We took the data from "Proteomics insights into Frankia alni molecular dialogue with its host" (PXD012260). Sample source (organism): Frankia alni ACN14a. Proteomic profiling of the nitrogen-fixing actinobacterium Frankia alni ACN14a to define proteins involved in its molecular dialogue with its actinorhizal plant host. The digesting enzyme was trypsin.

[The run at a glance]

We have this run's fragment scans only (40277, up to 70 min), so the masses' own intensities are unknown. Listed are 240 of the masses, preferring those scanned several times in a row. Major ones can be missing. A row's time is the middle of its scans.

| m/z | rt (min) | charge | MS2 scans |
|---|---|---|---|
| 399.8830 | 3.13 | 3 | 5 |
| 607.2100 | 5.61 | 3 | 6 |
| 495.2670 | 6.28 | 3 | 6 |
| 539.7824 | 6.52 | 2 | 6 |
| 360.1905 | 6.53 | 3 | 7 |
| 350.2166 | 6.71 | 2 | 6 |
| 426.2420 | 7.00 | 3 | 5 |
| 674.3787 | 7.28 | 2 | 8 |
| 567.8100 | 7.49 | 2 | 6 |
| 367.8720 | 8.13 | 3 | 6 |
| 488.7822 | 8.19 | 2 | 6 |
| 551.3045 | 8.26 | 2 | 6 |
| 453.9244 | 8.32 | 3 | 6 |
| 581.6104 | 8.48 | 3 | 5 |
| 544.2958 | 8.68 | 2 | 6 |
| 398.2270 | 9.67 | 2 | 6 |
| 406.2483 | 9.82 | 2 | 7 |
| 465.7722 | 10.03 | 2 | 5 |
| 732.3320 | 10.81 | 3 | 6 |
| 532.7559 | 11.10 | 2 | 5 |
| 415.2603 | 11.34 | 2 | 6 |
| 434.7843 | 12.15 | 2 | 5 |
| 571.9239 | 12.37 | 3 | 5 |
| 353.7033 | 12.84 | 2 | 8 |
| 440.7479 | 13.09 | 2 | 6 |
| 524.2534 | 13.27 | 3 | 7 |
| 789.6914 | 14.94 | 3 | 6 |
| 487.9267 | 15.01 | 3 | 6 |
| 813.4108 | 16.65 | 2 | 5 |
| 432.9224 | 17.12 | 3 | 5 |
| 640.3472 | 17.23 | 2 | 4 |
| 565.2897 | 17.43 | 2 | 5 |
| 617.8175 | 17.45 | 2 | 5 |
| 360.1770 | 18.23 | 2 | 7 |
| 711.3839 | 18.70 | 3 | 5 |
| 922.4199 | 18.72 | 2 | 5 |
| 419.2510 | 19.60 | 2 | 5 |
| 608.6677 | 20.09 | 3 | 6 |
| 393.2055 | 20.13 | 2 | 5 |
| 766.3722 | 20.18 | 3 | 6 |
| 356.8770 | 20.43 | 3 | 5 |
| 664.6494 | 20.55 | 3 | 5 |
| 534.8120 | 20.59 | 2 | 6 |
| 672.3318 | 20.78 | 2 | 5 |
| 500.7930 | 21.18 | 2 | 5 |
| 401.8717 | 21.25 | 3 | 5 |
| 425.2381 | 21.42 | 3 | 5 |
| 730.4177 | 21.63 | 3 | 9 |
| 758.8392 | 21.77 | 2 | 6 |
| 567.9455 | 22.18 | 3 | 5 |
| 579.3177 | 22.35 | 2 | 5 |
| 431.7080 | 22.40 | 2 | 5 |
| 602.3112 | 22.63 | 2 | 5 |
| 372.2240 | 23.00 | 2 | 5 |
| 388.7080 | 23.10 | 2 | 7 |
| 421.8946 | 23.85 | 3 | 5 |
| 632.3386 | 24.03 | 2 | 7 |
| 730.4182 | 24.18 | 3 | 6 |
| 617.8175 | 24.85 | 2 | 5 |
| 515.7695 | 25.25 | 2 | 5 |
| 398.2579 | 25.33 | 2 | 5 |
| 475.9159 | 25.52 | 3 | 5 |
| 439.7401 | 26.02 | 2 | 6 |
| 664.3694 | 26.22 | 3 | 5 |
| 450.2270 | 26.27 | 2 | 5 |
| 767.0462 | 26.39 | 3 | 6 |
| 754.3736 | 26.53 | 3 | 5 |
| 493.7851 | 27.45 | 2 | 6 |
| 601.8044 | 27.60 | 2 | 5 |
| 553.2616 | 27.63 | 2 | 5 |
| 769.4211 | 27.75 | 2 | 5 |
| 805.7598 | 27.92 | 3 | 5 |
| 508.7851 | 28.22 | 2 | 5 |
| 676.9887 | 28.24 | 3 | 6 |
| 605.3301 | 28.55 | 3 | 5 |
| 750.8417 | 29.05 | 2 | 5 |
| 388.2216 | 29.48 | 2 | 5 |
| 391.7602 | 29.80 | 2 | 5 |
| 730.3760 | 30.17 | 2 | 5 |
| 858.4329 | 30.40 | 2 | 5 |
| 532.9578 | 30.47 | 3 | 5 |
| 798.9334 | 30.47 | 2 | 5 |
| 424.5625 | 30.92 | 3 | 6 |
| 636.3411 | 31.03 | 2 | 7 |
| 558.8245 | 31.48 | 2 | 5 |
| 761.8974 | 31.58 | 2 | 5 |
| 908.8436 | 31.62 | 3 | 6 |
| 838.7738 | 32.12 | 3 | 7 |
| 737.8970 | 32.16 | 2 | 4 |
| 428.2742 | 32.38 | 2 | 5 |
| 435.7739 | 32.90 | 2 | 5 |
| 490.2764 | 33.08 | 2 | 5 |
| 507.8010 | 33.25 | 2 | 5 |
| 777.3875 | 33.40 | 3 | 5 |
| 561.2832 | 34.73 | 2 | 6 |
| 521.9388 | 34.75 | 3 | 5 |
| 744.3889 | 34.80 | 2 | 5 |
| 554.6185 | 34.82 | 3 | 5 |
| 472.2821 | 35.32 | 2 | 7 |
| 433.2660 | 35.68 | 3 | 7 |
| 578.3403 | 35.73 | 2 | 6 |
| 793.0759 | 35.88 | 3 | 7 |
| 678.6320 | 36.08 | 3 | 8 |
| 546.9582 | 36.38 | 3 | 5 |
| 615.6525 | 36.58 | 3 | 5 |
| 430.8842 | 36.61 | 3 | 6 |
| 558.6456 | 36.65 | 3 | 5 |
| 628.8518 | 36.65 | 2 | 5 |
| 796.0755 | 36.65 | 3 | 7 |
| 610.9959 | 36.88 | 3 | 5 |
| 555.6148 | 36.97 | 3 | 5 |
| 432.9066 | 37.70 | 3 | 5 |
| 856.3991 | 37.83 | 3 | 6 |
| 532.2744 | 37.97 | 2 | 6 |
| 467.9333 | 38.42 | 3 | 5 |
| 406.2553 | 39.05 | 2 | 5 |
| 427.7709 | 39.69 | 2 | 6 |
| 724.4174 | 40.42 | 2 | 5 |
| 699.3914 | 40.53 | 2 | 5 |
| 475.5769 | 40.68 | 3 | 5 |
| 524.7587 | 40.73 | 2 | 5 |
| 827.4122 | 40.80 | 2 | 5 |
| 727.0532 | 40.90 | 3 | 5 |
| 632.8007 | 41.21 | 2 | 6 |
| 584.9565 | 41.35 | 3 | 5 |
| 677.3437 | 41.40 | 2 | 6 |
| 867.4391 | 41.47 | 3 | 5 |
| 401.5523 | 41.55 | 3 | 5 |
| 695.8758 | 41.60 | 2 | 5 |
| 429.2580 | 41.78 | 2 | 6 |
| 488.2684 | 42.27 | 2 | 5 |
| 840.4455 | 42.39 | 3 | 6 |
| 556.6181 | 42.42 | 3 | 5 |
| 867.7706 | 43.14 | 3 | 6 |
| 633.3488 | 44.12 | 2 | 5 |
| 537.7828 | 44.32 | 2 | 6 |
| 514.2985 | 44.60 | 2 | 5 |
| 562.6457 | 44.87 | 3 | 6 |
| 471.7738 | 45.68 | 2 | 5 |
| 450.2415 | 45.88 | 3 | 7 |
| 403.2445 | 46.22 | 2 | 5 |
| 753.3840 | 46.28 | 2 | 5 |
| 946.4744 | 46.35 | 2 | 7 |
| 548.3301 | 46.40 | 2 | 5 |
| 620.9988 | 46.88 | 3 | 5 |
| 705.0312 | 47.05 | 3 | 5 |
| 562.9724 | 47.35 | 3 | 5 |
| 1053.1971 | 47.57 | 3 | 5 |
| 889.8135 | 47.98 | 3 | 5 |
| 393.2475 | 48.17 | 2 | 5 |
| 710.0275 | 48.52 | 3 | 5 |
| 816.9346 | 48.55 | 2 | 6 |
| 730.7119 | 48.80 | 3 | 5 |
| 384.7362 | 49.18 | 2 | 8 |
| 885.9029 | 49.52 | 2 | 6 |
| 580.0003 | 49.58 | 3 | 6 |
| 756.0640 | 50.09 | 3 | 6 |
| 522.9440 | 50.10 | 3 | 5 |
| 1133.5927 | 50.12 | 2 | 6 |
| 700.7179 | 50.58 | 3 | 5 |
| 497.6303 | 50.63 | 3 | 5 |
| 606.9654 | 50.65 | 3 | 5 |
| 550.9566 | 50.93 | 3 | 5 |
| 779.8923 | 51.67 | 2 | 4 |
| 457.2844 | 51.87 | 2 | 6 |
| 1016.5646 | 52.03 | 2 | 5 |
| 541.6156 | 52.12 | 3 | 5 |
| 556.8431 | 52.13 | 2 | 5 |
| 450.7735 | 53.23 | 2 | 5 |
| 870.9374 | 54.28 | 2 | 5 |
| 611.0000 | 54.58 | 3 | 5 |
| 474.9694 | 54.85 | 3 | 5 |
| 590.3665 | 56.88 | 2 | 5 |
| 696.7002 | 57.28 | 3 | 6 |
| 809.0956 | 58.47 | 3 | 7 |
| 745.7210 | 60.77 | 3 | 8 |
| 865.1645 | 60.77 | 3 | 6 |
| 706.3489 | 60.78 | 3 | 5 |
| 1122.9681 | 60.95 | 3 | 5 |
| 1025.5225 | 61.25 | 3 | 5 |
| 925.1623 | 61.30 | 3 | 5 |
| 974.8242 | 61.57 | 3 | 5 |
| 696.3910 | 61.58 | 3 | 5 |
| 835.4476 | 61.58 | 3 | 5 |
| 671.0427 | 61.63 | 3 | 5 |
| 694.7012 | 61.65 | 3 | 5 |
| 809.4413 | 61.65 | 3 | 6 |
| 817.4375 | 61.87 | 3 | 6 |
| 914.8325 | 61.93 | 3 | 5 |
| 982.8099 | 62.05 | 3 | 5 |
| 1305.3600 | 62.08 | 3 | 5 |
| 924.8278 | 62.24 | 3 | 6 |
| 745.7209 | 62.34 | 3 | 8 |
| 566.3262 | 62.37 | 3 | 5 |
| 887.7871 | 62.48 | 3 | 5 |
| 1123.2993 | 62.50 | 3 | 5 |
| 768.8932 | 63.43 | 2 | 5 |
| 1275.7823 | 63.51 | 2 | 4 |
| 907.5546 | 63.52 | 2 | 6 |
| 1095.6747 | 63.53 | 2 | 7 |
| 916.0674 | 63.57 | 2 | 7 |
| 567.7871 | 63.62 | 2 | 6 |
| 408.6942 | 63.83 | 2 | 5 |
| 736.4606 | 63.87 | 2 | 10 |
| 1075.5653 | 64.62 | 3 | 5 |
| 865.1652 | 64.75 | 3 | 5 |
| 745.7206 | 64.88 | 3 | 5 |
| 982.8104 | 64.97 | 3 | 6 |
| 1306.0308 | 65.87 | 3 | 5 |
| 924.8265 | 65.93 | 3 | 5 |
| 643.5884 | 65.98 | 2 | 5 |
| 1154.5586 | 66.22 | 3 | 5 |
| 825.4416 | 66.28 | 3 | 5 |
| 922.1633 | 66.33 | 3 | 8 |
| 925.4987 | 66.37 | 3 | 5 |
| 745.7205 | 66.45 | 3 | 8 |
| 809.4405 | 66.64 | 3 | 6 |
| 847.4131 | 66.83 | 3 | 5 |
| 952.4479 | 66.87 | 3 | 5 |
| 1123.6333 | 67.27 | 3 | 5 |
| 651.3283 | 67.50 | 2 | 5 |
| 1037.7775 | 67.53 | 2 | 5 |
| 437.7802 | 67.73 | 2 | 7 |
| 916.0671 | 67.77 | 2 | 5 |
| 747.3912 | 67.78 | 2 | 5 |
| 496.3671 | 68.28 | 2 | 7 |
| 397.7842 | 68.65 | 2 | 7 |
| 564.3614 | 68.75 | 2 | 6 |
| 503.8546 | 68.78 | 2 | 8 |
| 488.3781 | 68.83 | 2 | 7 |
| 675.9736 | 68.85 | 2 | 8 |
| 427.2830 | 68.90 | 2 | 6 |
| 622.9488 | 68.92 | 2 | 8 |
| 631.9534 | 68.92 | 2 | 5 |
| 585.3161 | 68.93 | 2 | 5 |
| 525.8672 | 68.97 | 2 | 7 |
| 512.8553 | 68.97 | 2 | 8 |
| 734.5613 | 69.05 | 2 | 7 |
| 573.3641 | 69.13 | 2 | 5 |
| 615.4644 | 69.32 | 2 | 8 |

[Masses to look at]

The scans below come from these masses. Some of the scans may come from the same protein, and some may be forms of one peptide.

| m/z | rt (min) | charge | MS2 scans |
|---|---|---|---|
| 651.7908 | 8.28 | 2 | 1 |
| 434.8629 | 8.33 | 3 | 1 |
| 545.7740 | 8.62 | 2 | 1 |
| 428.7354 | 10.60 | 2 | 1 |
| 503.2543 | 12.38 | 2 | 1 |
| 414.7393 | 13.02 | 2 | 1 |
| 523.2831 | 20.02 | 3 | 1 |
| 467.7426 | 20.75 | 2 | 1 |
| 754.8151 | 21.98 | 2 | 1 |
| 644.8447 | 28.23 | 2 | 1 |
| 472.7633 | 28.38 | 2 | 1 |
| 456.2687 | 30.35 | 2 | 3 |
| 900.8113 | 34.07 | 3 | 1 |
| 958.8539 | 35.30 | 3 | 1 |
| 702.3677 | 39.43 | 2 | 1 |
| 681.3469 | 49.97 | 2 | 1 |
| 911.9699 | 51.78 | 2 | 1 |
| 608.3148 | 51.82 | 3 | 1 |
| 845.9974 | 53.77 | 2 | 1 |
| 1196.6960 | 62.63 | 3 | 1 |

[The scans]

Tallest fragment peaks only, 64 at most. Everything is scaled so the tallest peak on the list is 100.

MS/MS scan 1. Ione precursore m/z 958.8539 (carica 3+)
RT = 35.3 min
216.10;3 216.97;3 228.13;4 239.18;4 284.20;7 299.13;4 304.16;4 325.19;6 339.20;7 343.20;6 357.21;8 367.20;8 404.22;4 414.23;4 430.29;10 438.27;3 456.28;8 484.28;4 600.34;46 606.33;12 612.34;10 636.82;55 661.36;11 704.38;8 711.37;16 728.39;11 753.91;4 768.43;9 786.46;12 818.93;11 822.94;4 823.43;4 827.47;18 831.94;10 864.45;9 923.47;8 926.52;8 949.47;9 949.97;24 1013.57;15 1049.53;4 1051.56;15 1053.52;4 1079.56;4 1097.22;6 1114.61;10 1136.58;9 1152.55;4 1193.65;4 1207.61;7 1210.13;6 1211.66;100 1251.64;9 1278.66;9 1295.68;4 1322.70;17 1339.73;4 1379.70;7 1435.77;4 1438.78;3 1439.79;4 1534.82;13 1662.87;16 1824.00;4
Best candidate: IAVTAASGDHKPTSVVQPTSVVQPVDAAK via the M+1 peak (near certain)
Protein: Small heat shock protein (FRAAL1882, Q0RPJ9)
Marked peaks: 216.10 = internal-ASG, 228.13 = internal-VQ, 284.20 = b3+, 325.19 = internal-VQP, 404.22 = y4+, 414.23 = y8++, 438.27 = b5-H2O+, 456.28 = b5+, 484.28 = internal-PTSVV, 600.34 = y6+, 606.33 = y12++, 612.34 = internal-PTSVVQ, 661.36 = y13-H2O++, 711.37 = y7-NH3+, 728.39 = y7+, 822.94 = b17-H2O++, 823.43 = b17-NH3++, 827.47 = y8+, 831.94 = b17++, 923.47 = b10+, 926.52 = y9+, 1013.57 = y10+, 1051.56 = b11+, 1114.61 = y11+, 1193.65 = y12-H2O+, 1211.66 = y12+, 1295.68 = y26++, 1322.70 = y13-NH3+, 1339.73 = y13+, 1435.77 = b15+, 1438.78 = y14+, 1439.79 = y14+ iso1, 1534.82 = b16+, 1662.87 = b17+

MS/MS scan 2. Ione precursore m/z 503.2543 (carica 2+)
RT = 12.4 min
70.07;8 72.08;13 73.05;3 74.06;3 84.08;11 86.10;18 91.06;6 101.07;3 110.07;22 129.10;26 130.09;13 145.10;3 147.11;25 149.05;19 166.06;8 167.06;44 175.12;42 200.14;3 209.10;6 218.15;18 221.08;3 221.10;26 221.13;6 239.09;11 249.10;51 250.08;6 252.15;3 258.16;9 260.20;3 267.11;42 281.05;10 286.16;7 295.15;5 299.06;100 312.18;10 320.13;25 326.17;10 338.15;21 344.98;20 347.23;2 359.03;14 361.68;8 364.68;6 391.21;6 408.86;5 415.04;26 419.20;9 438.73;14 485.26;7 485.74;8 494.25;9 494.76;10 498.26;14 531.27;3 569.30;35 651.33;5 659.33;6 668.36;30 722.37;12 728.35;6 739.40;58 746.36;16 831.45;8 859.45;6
Best candidate: EHAVAWHR (near certain)
Protein: 2-oxoisovalerate dehydrogenase subunit alpha (FRAAL4280, Q0RHV1)
Marked peaks: 72.08 = Imm-V, 110.07 = Imm-H, 175.12 = y1+, 209.10 = internal-HA, 249.10 = b2-H2O+, 267.11 = b2+, 295.15 = y2-NH3+, 312.18 = y2+, 320.13 = b3-H2O+, 338.15 = b3+, 419.20 = b4-H2O+, 438.73 = y7++, 494.25 = precursor-H2O++, 498.26 = y3+, 569.30 = y4+, 668.36 = y5+, 739.40 = y6+

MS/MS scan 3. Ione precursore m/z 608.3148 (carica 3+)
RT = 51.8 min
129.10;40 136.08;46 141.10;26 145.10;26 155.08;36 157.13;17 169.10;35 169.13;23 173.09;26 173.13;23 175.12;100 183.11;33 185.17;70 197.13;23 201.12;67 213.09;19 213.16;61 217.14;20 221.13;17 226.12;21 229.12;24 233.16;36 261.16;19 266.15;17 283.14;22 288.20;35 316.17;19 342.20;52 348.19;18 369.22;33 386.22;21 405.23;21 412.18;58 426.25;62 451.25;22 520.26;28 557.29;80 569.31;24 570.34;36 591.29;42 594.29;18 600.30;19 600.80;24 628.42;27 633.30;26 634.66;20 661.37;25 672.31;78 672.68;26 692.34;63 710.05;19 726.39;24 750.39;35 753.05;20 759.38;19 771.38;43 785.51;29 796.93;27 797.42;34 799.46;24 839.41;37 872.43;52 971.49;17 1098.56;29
Best candidate: LVEVPAAGDVTVDMGPPR (near certain)
Protein: Diaminopimelate epimerase (dapF, Q0RDX7)
Marked peaks: 175.12 = y1+, 185.17 = a2+, 213.16 = b2+, 342.20 = b3+, 369.22 = y3+, 412.18 = internal-PAAGD, 426.25 = y4+, 557.29 = y5+, 672.31 = y6+, 771.38 = y7+, 872.43 = y8+, 971.49 = y9+

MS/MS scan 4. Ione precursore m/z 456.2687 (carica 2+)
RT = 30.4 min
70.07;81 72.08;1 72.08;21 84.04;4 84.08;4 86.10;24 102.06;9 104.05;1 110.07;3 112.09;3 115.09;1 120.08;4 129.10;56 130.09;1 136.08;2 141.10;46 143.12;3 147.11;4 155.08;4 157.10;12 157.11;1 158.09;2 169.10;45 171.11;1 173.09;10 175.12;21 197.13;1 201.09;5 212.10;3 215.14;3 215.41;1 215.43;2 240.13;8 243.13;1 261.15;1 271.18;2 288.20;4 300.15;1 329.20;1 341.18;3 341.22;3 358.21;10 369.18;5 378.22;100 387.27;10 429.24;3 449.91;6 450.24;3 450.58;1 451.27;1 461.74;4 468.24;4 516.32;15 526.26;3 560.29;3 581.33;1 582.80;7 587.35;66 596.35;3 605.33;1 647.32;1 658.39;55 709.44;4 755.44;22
Best candidate: GVPAAEVIR (near certain)
Protein: 2-oxoisovalerate dehydrogenase subunit alpha (FRAAL4280, Q0RHV1)
Marked peaks: 70.07 = Imm-P, 72.08 = Imm-V, 84.04 = Imm-E-H2O, 86.10 = Imm-L/I, 102.06 = Imm-E, 112.09 = Imm-R-NH3, 129.10 = a2+, 141.10 = internal-PA-CO, 157.10 = b2+, 157.11 = y1-H2O+, 158.09 = y1-NH3+, 169.10 = internal-PA, 173.09 = internal-AE-CO, 175.12 = y1+, 197.13 = internal-VP, 201.09 = internal-AE, 240.13 = internal-PAA, 271.18 = y2-NH3+, 288.20 = y2+, 300.15 = internal-AEV, 369.18 = internal-PAAE, 378.22 = y7++, 387.27 = y3+, 468.24 = internal-PAAEV, 516.32 = y4+, 581.33 = internal-PAAEVI, 587.35 = y5+, 658.39 = y6+, 755.44 = y7+

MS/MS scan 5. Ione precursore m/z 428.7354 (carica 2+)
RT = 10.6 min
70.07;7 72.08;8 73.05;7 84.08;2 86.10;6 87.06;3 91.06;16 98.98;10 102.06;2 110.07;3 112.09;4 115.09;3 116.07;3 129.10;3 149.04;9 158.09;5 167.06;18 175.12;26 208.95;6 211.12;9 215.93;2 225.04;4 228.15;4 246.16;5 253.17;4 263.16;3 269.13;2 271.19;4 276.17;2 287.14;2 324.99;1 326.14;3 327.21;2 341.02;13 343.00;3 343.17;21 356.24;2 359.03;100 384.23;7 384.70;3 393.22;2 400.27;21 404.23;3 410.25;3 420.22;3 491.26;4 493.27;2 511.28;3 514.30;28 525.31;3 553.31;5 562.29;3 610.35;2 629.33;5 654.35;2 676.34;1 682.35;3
Best candidate: ARDPIER (near certain)
Protein: 2-oxoisovalerate dehydrogenase subunit alpha (FRAAL4280, Q0RHV1)
Marked peaks: 70.07 = Imm-P, 86.10 = Imm-L/I, 102.06 = Imm-E, 112.09 = Imm-R-NH3, 158.09 = y1-NH3+, 175.12 = y1+, 211.12 = b2-NH3+, 228.15 = b2+, 287.14 = y2-NH3+, 326.14 = b3-NH3+, 343.17 = b3+, 384.70 = y6-NH3++, 393.22 = y6++, 420.22 = precursor-NH3++, 514.30 = y4+, 525.31 = a5+, 553.31 = b5+, 629.33 = y5+, 654.35 = a6+, 682.35 = b6+

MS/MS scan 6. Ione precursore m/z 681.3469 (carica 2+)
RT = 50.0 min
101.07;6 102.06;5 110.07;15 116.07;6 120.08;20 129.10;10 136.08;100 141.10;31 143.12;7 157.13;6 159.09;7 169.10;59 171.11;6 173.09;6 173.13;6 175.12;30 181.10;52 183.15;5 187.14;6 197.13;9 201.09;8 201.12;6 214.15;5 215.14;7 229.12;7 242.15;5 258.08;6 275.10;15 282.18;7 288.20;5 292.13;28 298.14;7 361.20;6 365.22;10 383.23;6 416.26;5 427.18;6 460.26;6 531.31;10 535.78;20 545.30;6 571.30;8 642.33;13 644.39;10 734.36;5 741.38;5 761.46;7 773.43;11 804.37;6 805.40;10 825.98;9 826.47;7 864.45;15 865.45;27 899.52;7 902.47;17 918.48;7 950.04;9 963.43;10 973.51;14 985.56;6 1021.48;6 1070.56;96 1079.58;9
Best candidate: YQPAEELAVWR (near certain)
Protein: 2-oxoisovalerate dehydrogenase subunit alpha (FRAAL4280, Q0RHV1)
Marked peaks: 101.07 = Imm-Q, 102.06 = Imm-E, 136.08 = Imm-Y, 141.10 = internal-PA-CO, 143.12 = internal-AV-CO, 159.09 = Imm-W, 169.10 = internal-PA, 171.11 = internal-AV, 173.09 = internal-AE-CO, 175.12 = y1+, 201.09 = internal-AE, 275.10 = b2-NH3+, 292.13 = b2+, 298.14 = internal-PAE, 361.20 = y2+, 427.18 = internal-PAEE, 460.26 = y3+, 531.31 = y4+, 535.78 = y9++, 644.39 = y5+, 773.43 = y6+, 902.47 = y7+, 973.51 = y8+, 1070.56 = y9+

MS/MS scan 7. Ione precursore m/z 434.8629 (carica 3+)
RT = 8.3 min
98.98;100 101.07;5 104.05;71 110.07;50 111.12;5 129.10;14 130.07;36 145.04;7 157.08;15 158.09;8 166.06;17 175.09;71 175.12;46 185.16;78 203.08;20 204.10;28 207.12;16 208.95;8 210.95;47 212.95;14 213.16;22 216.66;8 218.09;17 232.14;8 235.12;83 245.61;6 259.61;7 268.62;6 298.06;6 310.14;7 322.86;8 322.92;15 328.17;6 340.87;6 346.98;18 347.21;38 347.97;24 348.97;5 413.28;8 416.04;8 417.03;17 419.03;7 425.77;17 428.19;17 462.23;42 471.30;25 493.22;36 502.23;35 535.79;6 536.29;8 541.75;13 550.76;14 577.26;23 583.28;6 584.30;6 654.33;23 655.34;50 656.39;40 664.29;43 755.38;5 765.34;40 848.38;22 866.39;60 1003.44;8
Best candidate: MAPHTTSDDATR (near certain)
Protein: 2-oxoisovalerate dehydrogenase subunit alpha (FRAAL4280, Q0RHV1)
Marked peaks: 104.05 = Imm-M, 110.07 = Imm-H, 158.09 = y1-NH3+, 175.09 = a2+, 175.12 = y1+, 203.08 = b2+, 207.12 = internal-PH-CO, 235.12 = internal-PH, 347.21 = y3+, 462.23 = y4+, 493.22 = y9-H2O++, 502.23 = y9++, 541.75 = y10-H2O++, 550.76 = y10++, 577.26 = y5+, 664.29 = y6+, 765.34 = y7+, 848.38 = y8-H2O+, 866.39 = y8+, 1003.44 = y9+

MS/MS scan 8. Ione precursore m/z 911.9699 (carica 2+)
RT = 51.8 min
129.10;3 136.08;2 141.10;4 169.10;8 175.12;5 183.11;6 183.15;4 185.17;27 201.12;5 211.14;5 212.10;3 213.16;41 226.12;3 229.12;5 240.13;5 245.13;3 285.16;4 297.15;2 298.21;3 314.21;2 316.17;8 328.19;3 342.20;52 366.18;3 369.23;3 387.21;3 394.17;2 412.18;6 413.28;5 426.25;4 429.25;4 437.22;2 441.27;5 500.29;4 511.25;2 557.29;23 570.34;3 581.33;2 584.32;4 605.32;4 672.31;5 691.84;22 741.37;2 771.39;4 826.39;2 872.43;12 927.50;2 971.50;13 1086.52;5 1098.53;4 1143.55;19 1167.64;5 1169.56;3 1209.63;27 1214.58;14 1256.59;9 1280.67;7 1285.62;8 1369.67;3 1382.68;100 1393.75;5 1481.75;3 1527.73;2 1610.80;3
Same neutral mass as scan 3, in a different charge state and at about the same time. Shared peaks include scan 3's y1+, y3+, y4+, y5+, y6+, y7+, y8+ and y9+.
Best candidate: LVEVPAAGDVTVDMGPPR (near certain)
Protein: Diaminopimelate epimerase (dapF, Q0RDX7)
Marked peaks: 141.10 = internal-PA-CO, 169.10 = internal-PA, 175.12 = y1+, 183.11 = internal-VT-H2O, 185.17 = a2+, 201.12 = internal-VT, 213.16 = b2+, 229.12 = internal-VE, 240.13 = internal-PAA, 297.15 = internal-PAAG, 314.21 = a3+, 328.19 = internal-VEV, 342.20 = b3+, 369.23 = y3+, 412.18 = internal-PAAGD, 413.28 = a4+, 426.25 = y4+, 441.27 = b4+, 511.25 = internal-PAAGDV, 557.29 = y5+, 672.31 = y6+, 691.84 = y14++, 741.37 = y15++, 771.39 = y7+, 872.43 = y8+, 971.50 = y9+, 1086.52 = y10+, 1143.55 = y11+, 1214.58 = y12+, 1285.62 = y13+, 1382.68 = y14+, 1481.75 = y15+, 1610.80 = y16+
Another precursor seems to contribute: MLAILAPGQGAQTPGQLR/2 at m/z 911.51, with 245.13 = b2+, 316.17 = b3+, 429.25 = b4+, 570.34 = y5+, 927.50 = y9+, 1209.63 = y12+, 1280.67 = y13+, 1393.75 = y14+

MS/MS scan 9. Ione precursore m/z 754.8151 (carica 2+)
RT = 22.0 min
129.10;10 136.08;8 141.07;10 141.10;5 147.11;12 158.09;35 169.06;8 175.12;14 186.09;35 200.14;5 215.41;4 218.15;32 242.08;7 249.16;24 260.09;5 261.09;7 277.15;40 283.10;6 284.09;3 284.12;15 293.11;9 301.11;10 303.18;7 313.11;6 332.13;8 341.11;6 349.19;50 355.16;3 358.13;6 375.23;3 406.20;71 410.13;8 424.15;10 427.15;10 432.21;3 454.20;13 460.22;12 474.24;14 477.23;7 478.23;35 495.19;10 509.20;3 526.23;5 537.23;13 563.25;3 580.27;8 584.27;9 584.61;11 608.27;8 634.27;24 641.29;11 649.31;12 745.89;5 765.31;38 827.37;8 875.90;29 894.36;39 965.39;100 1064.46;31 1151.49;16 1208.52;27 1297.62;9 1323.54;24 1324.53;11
Best candidate: NADGSVAEMC(+57.02)GNGAR (near certain)
Protein: Diaminopimelate epimerase (dapF, Q0RDX7)
Marked peaks: 158.09 = a2+, 169.06 = b2-NH3+, 175.12 = y1+, 186.09 = b2+, 242.08 = internal-DGS-H2O, 260.09 = internal-DGS, 261.09 = internal-EM, 283.10 = b3-H2O+, 284.09 = b3-NH3+, 301.11 = b3+, 303.18 = y3+, 332.13 = internal-AEM, 341.11 = b4-NH3+, 358.13 = b4+, 427.15 = b5-H2O+, 474.24 = y5+, 526.23 = b6-H2O+, 634.27 = y6+, 765.31 = y7+, 894.36 = y8+, 965.39 = y9+, 1064.46 = y10+, 1151.49 = y11+, 1208.52 = y12+, 1323.54 = y13+

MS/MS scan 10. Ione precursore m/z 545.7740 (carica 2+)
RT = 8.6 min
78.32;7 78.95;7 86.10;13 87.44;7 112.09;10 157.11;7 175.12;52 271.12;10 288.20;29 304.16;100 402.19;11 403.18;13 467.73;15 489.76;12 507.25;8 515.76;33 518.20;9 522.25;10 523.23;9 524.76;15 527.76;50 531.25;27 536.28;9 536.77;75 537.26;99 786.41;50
Best candidate: MRDDRELR (likely)
Protein: Diaminopimelate epimerase (dapF, Q0RDX7), if the peptide is right
Marked peaks: 86.10 = Imm-L/I, 112.09 = Imm-R-NH3, 157.11 = y1-H2O+, 175.12 = y1+, 271.12 = b2-NH3+, 288.20 = y2+, 403.18 = b3+, 518.20 = b4+, 536.77 = precursor-H2O++, 537.26 = precursor-NH3++

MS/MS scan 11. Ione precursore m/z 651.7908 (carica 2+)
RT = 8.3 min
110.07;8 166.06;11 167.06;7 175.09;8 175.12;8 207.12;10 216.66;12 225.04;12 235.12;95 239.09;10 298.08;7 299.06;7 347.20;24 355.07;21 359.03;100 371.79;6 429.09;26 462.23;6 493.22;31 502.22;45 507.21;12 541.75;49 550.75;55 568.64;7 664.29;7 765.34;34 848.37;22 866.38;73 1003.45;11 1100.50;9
The same neutral mass as scan 7, in a different charge state and at about the same time. Recurring here: scan 7's y3+, y4+, y6+, y7+, y8+, y9+, y9++ and y10++.
Best candidate: MAPHTTSDDATR (near certain)
Protein: 2-oxoisovalerate dehydrogenase subunit alpha (FRAAL4280, Q0RHV1)
Marked peaks: 110.07 = Imm-H, 175.09 = a2+, 175.12 = y1+, 207.12 = internal-PH-CO, 235.12 = internal-PH, 347.20 = y3+, 462.23 = y4+, 493.22 = y9-H2O++, 502.22 = y9++, 541.75 = y10-H2O++, 550.75 = y10++, 664.29 = y6+, 765.34 = y7+, 848.37 = y8-H2O+, 866.38 = y8+, 1003.45 = y9+, 1100.50 = y10+

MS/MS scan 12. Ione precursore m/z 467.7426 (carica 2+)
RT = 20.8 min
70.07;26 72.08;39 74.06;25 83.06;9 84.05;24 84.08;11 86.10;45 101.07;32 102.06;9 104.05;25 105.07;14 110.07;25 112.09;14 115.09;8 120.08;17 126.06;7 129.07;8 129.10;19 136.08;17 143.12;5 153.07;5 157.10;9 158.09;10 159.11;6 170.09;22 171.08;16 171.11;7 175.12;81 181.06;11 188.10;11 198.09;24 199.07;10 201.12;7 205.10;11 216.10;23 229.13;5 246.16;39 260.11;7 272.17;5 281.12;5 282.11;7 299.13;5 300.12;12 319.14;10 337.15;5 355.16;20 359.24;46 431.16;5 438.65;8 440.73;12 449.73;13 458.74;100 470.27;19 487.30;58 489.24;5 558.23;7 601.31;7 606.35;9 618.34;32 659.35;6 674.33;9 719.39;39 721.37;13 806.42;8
Best candidate: QSTMQLAR (near certain)
Protein: 2-oxoisovalerate dehydrogenase subunit alpha (FRAAL4280, Q0RHV1)
Marked peaks: 74.06 = Imm-T, 84.05 = Imm-Q-NH3, 86.10 = Imm-L/I, 101.07 = a1+, 104.05 = Imm-M, 112.09 = Imm-R-NH3, 158.09 = y1-NH3+, 175.12 = y1+, 188.10 = a2+, 198.09 = b2-H2O+, 199.07 = b2-NH3+, 216.10 = b2+, 229.13 = y2-NH3+, 246.16 = y2+, 260.11 = internal-MQ, 299.13 = b3-H2O+, 300.12 = b3-NH3+, 359.24 = y3+, 431.16 = b4-NH3+, 458.74 = precursor-H2O++, 470.27 = y4-NH3+, 487.30 = y4+, 558.23 = b5-H2O+, 601.31 = y5-NH3+, 618.34 = y5+, 719.39 = y6+, 806.42 = y7+

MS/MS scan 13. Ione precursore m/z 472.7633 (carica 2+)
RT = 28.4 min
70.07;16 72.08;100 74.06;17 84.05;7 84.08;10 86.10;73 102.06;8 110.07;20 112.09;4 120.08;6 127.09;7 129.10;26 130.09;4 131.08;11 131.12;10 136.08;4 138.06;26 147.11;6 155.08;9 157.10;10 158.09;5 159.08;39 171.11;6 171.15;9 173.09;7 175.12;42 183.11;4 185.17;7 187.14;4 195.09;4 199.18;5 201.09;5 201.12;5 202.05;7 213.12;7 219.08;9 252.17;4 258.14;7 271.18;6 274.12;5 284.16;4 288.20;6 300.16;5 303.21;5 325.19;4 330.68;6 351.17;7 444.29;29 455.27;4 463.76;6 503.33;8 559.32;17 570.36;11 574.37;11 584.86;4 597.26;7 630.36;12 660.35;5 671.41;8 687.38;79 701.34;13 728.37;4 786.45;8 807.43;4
Best candidate: TGVGADGVLR (near certain)
Protein: Diaminopimelate epimerase (dapF, Q0RDX7)
Marked peaks: 72.08 = Imm-V, 74.06 = a1+, 86.10 = Imm-L/I, 112.09 = Imm-R-NH3, 129.10 = internal-GV-CO, 131.08 = a2+, 157.10 = internal-GV, 158.09 = y1-NH3+, 159.08 = b2+, 175.12 = y1+, 258.14 = b3+, 271.18 = y2-NH3+, 288.20 = y2+, 444.29 = y4+, 463.76 = precursor-H2O++, 559.32 = y5+, 630.36 = y6+, 687.38 = y7+, 786.45 = y8+

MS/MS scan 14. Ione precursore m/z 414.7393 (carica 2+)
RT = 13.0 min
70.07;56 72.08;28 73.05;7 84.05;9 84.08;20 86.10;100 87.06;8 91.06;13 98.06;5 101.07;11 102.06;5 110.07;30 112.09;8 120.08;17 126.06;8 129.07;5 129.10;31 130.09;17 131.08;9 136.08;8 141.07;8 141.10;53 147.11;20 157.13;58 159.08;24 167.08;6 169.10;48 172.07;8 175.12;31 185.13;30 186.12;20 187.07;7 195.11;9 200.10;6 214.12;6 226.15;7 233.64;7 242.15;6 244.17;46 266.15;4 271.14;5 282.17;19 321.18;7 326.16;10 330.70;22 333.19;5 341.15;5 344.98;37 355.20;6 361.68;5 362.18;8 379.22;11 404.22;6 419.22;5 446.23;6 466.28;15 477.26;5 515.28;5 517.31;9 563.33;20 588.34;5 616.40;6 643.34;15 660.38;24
Best candidate: LAGAAAEPK via the M+1 peak (near certain)
Protein: Small heat shock protein (FRAAL1882, Q0RPJ9)
Marked peaks: 70.07 = Imm-P, 84.05 = Imm-E-H2O, 84.08 = Imm-K-NH3, 86.10 = Imm-L/I, 102.06 = Imm-E, 129.10 = y1-H2O+, 130.09 = y1-NH3+, 147.11 = y1+, 157.13 = a2+, 185.13 = b2+, 200.10 = internal-AGA, 214.12 = internal-AAA, 226.15 = y2-H2O+, 242.15 = b3+, 244.17 = y2+, 271.14 = internal-AGAA, 355.20 = y3-H2O+, 515.28 = y5+, 643.34 = y7+

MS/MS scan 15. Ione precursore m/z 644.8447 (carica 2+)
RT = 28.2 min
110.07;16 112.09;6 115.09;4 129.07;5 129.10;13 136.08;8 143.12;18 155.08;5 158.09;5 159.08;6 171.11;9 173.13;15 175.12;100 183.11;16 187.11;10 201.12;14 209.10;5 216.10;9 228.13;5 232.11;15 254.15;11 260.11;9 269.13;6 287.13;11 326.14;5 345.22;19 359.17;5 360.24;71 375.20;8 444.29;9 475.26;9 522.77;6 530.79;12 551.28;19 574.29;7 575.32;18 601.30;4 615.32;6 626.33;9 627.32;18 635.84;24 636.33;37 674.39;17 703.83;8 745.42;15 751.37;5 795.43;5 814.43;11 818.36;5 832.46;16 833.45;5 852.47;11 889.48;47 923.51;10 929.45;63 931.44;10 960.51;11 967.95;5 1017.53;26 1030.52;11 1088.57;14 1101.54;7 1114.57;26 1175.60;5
Best candidate: LSAGAGSAVTVAER (near certain)
Protein: Diaminopimelate epimerase (dapF, Q0RDX7)
Marked peaks: 112.09 = Imm-R-NH3, 129.07 = internal-AG, 143.12 = internal-AV-CO, 158.09 = y1-NH3+, 159.08 = internal-SA, 171.11 = internal-AV, 173.13 = a2+, 175.12 = y1+, 183.11 = b2-H2O+, 201.12 = b2+, 216.10 = internal-SAG, 254.15 = b3-H2O+, 287.13 = y2-NH3+, 375.20 = y3+, 575.32 = y5+, 635.84 = precursor-H2O++, 636.33 = precursor-NH3++, 674.39 = y6+, 745.42 = y7+, 832.46 = y8+, 889.48 = y9+, 960.51 = y10+, 1017.53 = y11+, 1088.57 = y12+, 1114.57 = b13+, 1175.60 = y13+

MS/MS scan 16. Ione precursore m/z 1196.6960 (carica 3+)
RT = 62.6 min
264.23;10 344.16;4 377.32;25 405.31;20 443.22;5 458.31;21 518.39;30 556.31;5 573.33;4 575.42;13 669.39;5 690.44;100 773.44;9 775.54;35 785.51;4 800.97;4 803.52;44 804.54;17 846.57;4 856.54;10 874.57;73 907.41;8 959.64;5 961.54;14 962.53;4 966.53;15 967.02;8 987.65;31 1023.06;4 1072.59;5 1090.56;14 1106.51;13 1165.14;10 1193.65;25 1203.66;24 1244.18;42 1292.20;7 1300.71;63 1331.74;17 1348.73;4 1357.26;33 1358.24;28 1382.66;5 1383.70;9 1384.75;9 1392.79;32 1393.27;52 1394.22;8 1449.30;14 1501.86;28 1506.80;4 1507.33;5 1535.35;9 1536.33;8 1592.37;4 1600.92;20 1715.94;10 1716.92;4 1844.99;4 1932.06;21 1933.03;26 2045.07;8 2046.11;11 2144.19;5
Best candidate: none found

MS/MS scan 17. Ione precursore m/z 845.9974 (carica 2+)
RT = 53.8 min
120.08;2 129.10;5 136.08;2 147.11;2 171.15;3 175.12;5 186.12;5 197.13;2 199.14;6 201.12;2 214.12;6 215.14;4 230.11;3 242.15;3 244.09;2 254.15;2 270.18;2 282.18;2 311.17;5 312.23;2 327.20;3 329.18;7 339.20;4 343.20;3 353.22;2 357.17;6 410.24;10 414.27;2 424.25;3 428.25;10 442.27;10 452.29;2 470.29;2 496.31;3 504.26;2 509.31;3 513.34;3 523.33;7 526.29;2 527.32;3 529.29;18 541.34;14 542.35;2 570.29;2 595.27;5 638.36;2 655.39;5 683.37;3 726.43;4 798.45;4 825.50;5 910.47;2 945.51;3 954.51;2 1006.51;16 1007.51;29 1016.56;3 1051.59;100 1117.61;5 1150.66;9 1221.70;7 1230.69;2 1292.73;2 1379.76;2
Best candidate: VVLSAAVPEVAPLAGAAR (near certain)
Protein: Diaminopimelate epimerase (dapF, Q0RDX7)
Marked peaks: 171.15 = a2+, 175.12 = y1+, 197.13 = internal-VP, 199.14 = b2+, 201.12 = internal-LS, 230.11 = internal-SAA, 242.15 = internal-AAV, 282.18 = internal-APL, 312.23 = b3+, 329.18 = internal-SAAV, 339.20 = internal-AAVP, 343.20 = internal-LSAA, 353.22 = internal-APLA, 410.24 = internal-PLAGA, 452.29 = b5-H2O+, 513.34 = a6+, 523.33 = b6-H2O+, 541.34 = b6+, 638.36 = y7-NH3+, 655.39 = y7+, 726.43 = y8+, 825.50 = y9+, 1051.59 = y11+, 1150.66 = y12+, 1221.70 = y13+, 1292.73 = y14+, 1379.76 = y15+

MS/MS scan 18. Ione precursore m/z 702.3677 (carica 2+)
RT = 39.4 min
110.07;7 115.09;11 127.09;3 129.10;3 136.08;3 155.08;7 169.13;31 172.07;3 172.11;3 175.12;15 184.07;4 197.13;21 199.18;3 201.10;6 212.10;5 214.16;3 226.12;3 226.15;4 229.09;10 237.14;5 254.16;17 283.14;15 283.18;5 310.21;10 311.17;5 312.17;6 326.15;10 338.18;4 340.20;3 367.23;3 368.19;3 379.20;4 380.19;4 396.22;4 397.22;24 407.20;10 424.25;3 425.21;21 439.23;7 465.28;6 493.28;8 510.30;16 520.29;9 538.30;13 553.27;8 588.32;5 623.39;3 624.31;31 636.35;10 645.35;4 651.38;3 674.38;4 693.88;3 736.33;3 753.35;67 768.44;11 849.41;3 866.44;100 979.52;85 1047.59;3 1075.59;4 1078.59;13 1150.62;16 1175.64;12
Best candidate: GGGGPVLIEANTYR (near certain)
Protein: 2-oxoisovalerate dehydrogenase subunit alpha (FRAAL4280, Q0RHV1)
Marked peaks: 127.09 = internal-GP-CO, 136.08 = Imm-Y, 155.08 = internal-GP, 169.13 = internal-PV-CO, 172.07 = b3+, 175.12 = y1+, 197.13 = internal-PV, 201.10 = a4+, 212.10 = internal-GGP, 229.09 = b4+, 310.21 = internal-PVL, 311.17 = internal-GGPV, 326.15 = b5+, 338.18 = y2+, 367.23 = internal-GPVL, 397.22 = a6+, 407.20 = b6-H2O+, 425.21 = b6+, 439.23 = y3+, 510.30 = a7+, 520.29 = b7-H2O+, 538.30 = b7+, 553.27 = y4+, 588.32 = y10++, 623.39 = a8+, 624.31 = y5+, 636.35 = y12-H2O++, 645.35 = y12++, 651.38 = b8+, 753.35 = y6+, 849.41 = y7-NH3+, 866.44 = y7+, 979.52 = y8+, 1078.59 = y9+, 1175.64 = y10+

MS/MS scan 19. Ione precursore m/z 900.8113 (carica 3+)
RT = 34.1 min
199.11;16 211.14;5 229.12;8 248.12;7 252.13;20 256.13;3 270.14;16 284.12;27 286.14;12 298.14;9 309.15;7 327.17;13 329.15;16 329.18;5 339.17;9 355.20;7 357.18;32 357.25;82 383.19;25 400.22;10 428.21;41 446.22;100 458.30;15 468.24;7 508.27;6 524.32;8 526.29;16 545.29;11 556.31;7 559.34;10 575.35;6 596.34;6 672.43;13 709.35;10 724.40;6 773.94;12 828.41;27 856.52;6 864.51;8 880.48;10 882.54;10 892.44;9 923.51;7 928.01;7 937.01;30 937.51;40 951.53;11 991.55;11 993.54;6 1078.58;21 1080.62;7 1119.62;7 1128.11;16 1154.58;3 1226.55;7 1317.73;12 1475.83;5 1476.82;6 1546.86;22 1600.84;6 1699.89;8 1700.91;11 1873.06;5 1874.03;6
Best candidate: AVDAAKPAGVAKPAEVAPTQPGEVPTASA (very likely)
Protein: Small heat shock protein (FRAAL1882, Q0RPJ9)
Marked peaks: 199.11 = internal-PT, 229.12 = internal-EV, 248.12 = y3+, 270.14 = b6-NH3++, 284.12 = internal-PGE, 286.14 = b3+, 298.14 = internal-PAE, 309.15 = internal-PTQ-H2O, 327.17 = internal-PTQ, 329.18 = a4+, 339.17 = b4-H2O+, 357.18 = b4+, 383.19 = internal-PGEV, 400.22 = a5+, 428.21 = b5+, 446.22 = y5+, 468.24 = internal-PAEVA, 524.32 = internal-PAGVAK, 545.29 = y6+, 556.31 = b6+, 724.40 = b8+, 773.94 = b17++, 828.41 = y9+, 880.48 = b10+, 928.01 = b20-H2O++, 937.01 = b20++, 937.51 = b20++ iso1, 951.53 = b11+, 1078.58 = b23++, 1128.11 = b24++, 1154.58 = y12+, 1475.83 = b16+, 1546.86 = b17+

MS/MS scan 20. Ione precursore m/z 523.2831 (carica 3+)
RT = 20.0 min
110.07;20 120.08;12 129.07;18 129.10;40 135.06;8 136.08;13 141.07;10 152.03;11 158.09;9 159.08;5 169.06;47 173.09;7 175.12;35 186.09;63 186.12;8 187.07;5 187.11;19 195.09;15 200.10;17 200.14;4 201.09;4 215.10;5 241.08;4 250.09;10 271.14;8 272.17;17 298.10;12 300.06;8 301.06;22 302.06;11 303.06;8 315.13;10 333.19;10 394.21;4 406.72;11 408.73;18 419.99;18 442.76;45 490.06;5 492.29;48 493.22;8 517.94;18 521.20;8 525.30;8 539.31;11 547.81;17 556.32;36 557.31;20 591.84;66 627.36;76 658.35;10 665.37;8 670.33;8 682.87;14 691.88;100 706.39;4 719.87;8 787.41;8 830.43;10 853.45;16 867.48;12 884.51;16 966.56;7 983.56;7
Best candidate: GQEAAQVGSAAAVRPR (near certain)
Protein: 2-oxoisovalerate dehydrogenase subunit alpha (FRAAL4280, Q0RHV1)
Marked peaks: 141.07 = internal-SA-H2O, 158.09 = a2+, 159.08 = internal-SA, 169.06 = b2-NH3+, 173.09 = internal-EA-CO, 175.12 = y1+, 186.09 = b2+, 200.10 = internal-AQ, 201.09 = internal-EA, 271.14 = internal-AAQ, 272.17 = y2+, 298.10 = b3-NH3+, 315.13 = b3+, 442.76 = y9++, 492.29 = y10++, 547.81 = y11-NH3++, 556.32 = y11++, 591.84 = y12++, 627.36 = y13++, 682.87 = y14-H2O++, 691.88 = y14++, 867.48 = y9-NH3+, 884.51 = y9+

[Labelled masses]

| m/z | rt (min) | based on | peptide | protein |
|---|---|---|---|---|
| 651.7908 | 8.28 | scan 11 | MAPHTTSDDATR | 2-oxoisovalerate dehydrogenase subunit alpha (Q0RHV1) |
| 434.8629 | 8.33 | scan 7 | MAPHTTSDDATR | 2-oxoisovalerate dehydrogenase subunit alpha (Q0RHV1) |
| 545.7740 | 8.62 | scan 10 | MRDDRELR (uncertain) | dapF, if the peptide is right |
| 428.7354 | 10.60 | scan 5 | ARDPIER | 2-oxoisovalerate dehydrogenase subunit alpha (Q0RHV1) |
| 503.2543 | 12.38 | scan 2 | EHAVAWHR | 2-oxoisovalerate dehydrogenase subunit alpha (Q0RHV1) |
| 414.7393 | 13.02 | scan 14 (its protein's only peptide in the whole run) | LAGAAAEPK via the M+1 peak | Small heat shock protein (Q0RPJ9) (rests on one peptide) |
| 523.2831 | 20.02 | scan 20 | GQEAAQVGSAAAVRPR | 2-oxoisovalerate dehydrogenase subunit alpha (Q0RHV1) |
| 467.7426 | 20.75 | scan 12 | QSTMQLAR | 2-oxoisovalerate dehydrogenase subunit alpha (Q0RHV1) |
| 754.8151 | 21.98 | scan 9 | NADGSVAEMC(+57.02)GNGAR | dapF |
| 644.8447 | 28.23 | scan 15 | LSAGAGSAVTVAER | dapF |
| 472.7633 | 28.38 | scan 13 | TGVGADGVLR | dapF |
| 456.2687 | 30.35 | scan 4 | GVPAAEVIR | 2-oxoisovalerate dehydrogenase subunit alpha (Q0RHV1) |
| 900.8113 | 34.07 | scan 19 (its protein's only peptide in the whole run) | AVDAAKPAGVAKPAEVAPTQPGEVPTASA | Small heat shock protein (Q0RPJ9) (rests on one peptide) |
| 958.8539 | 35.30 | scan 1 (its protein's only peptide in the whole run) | IAVTAASGDHKPTSVVQPTSVVQPVDAAK via the M+1 peak | Small heat shock protein (Q0RPJ9) (rests on one peptide) |
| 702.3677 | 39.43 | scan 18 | GGGGPVLIEANTYR | 2-oxoisovalerate dehydrogenase subunit alpha (Q0RHV1) |
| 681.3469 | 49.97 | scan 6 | YQPAEELAVWR | 2-oxoisovalerate dehydrogenase subunit alpha (Q0RHV1) |
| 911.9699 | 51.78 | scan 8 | LVEVPAAGDVTVDMGPPR | dapF |
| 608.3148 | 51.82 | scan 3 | LVEVPAAGDVTVDMGPPR | dapF |
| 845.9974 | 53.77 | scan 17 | VVLSAAVPEVAPLAGAAR | dapF |
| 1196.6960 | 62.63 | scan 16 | no label | - |

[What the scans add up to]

- Scans 1, 14 and 19: 3 peptides of Small heat shock protein (FRAAL1882, Q0RPJ9). These scans cover residues 175-183 and 187-244 of its 244 residues.
- Scans 2, 4, 5, 6, 7, 11, 12, 18 and 20: 8 peptides of 2-oxoisovalerate dehydrogenase subunit alpha (FRAAL4280, Q0RHV1). These scans cover residues 71-86, 95-111, 212-219 and 252-295 of its 365 residues.
- Scans 3, 8, 9, 13, 15 and 17: 5 peptides of Diaminopimelate epimerase (dapF, Q0RDX7). These scans cover residues 44-71, 78-92 and 119-150 of its 368 residues. Scan 10 may belong here too.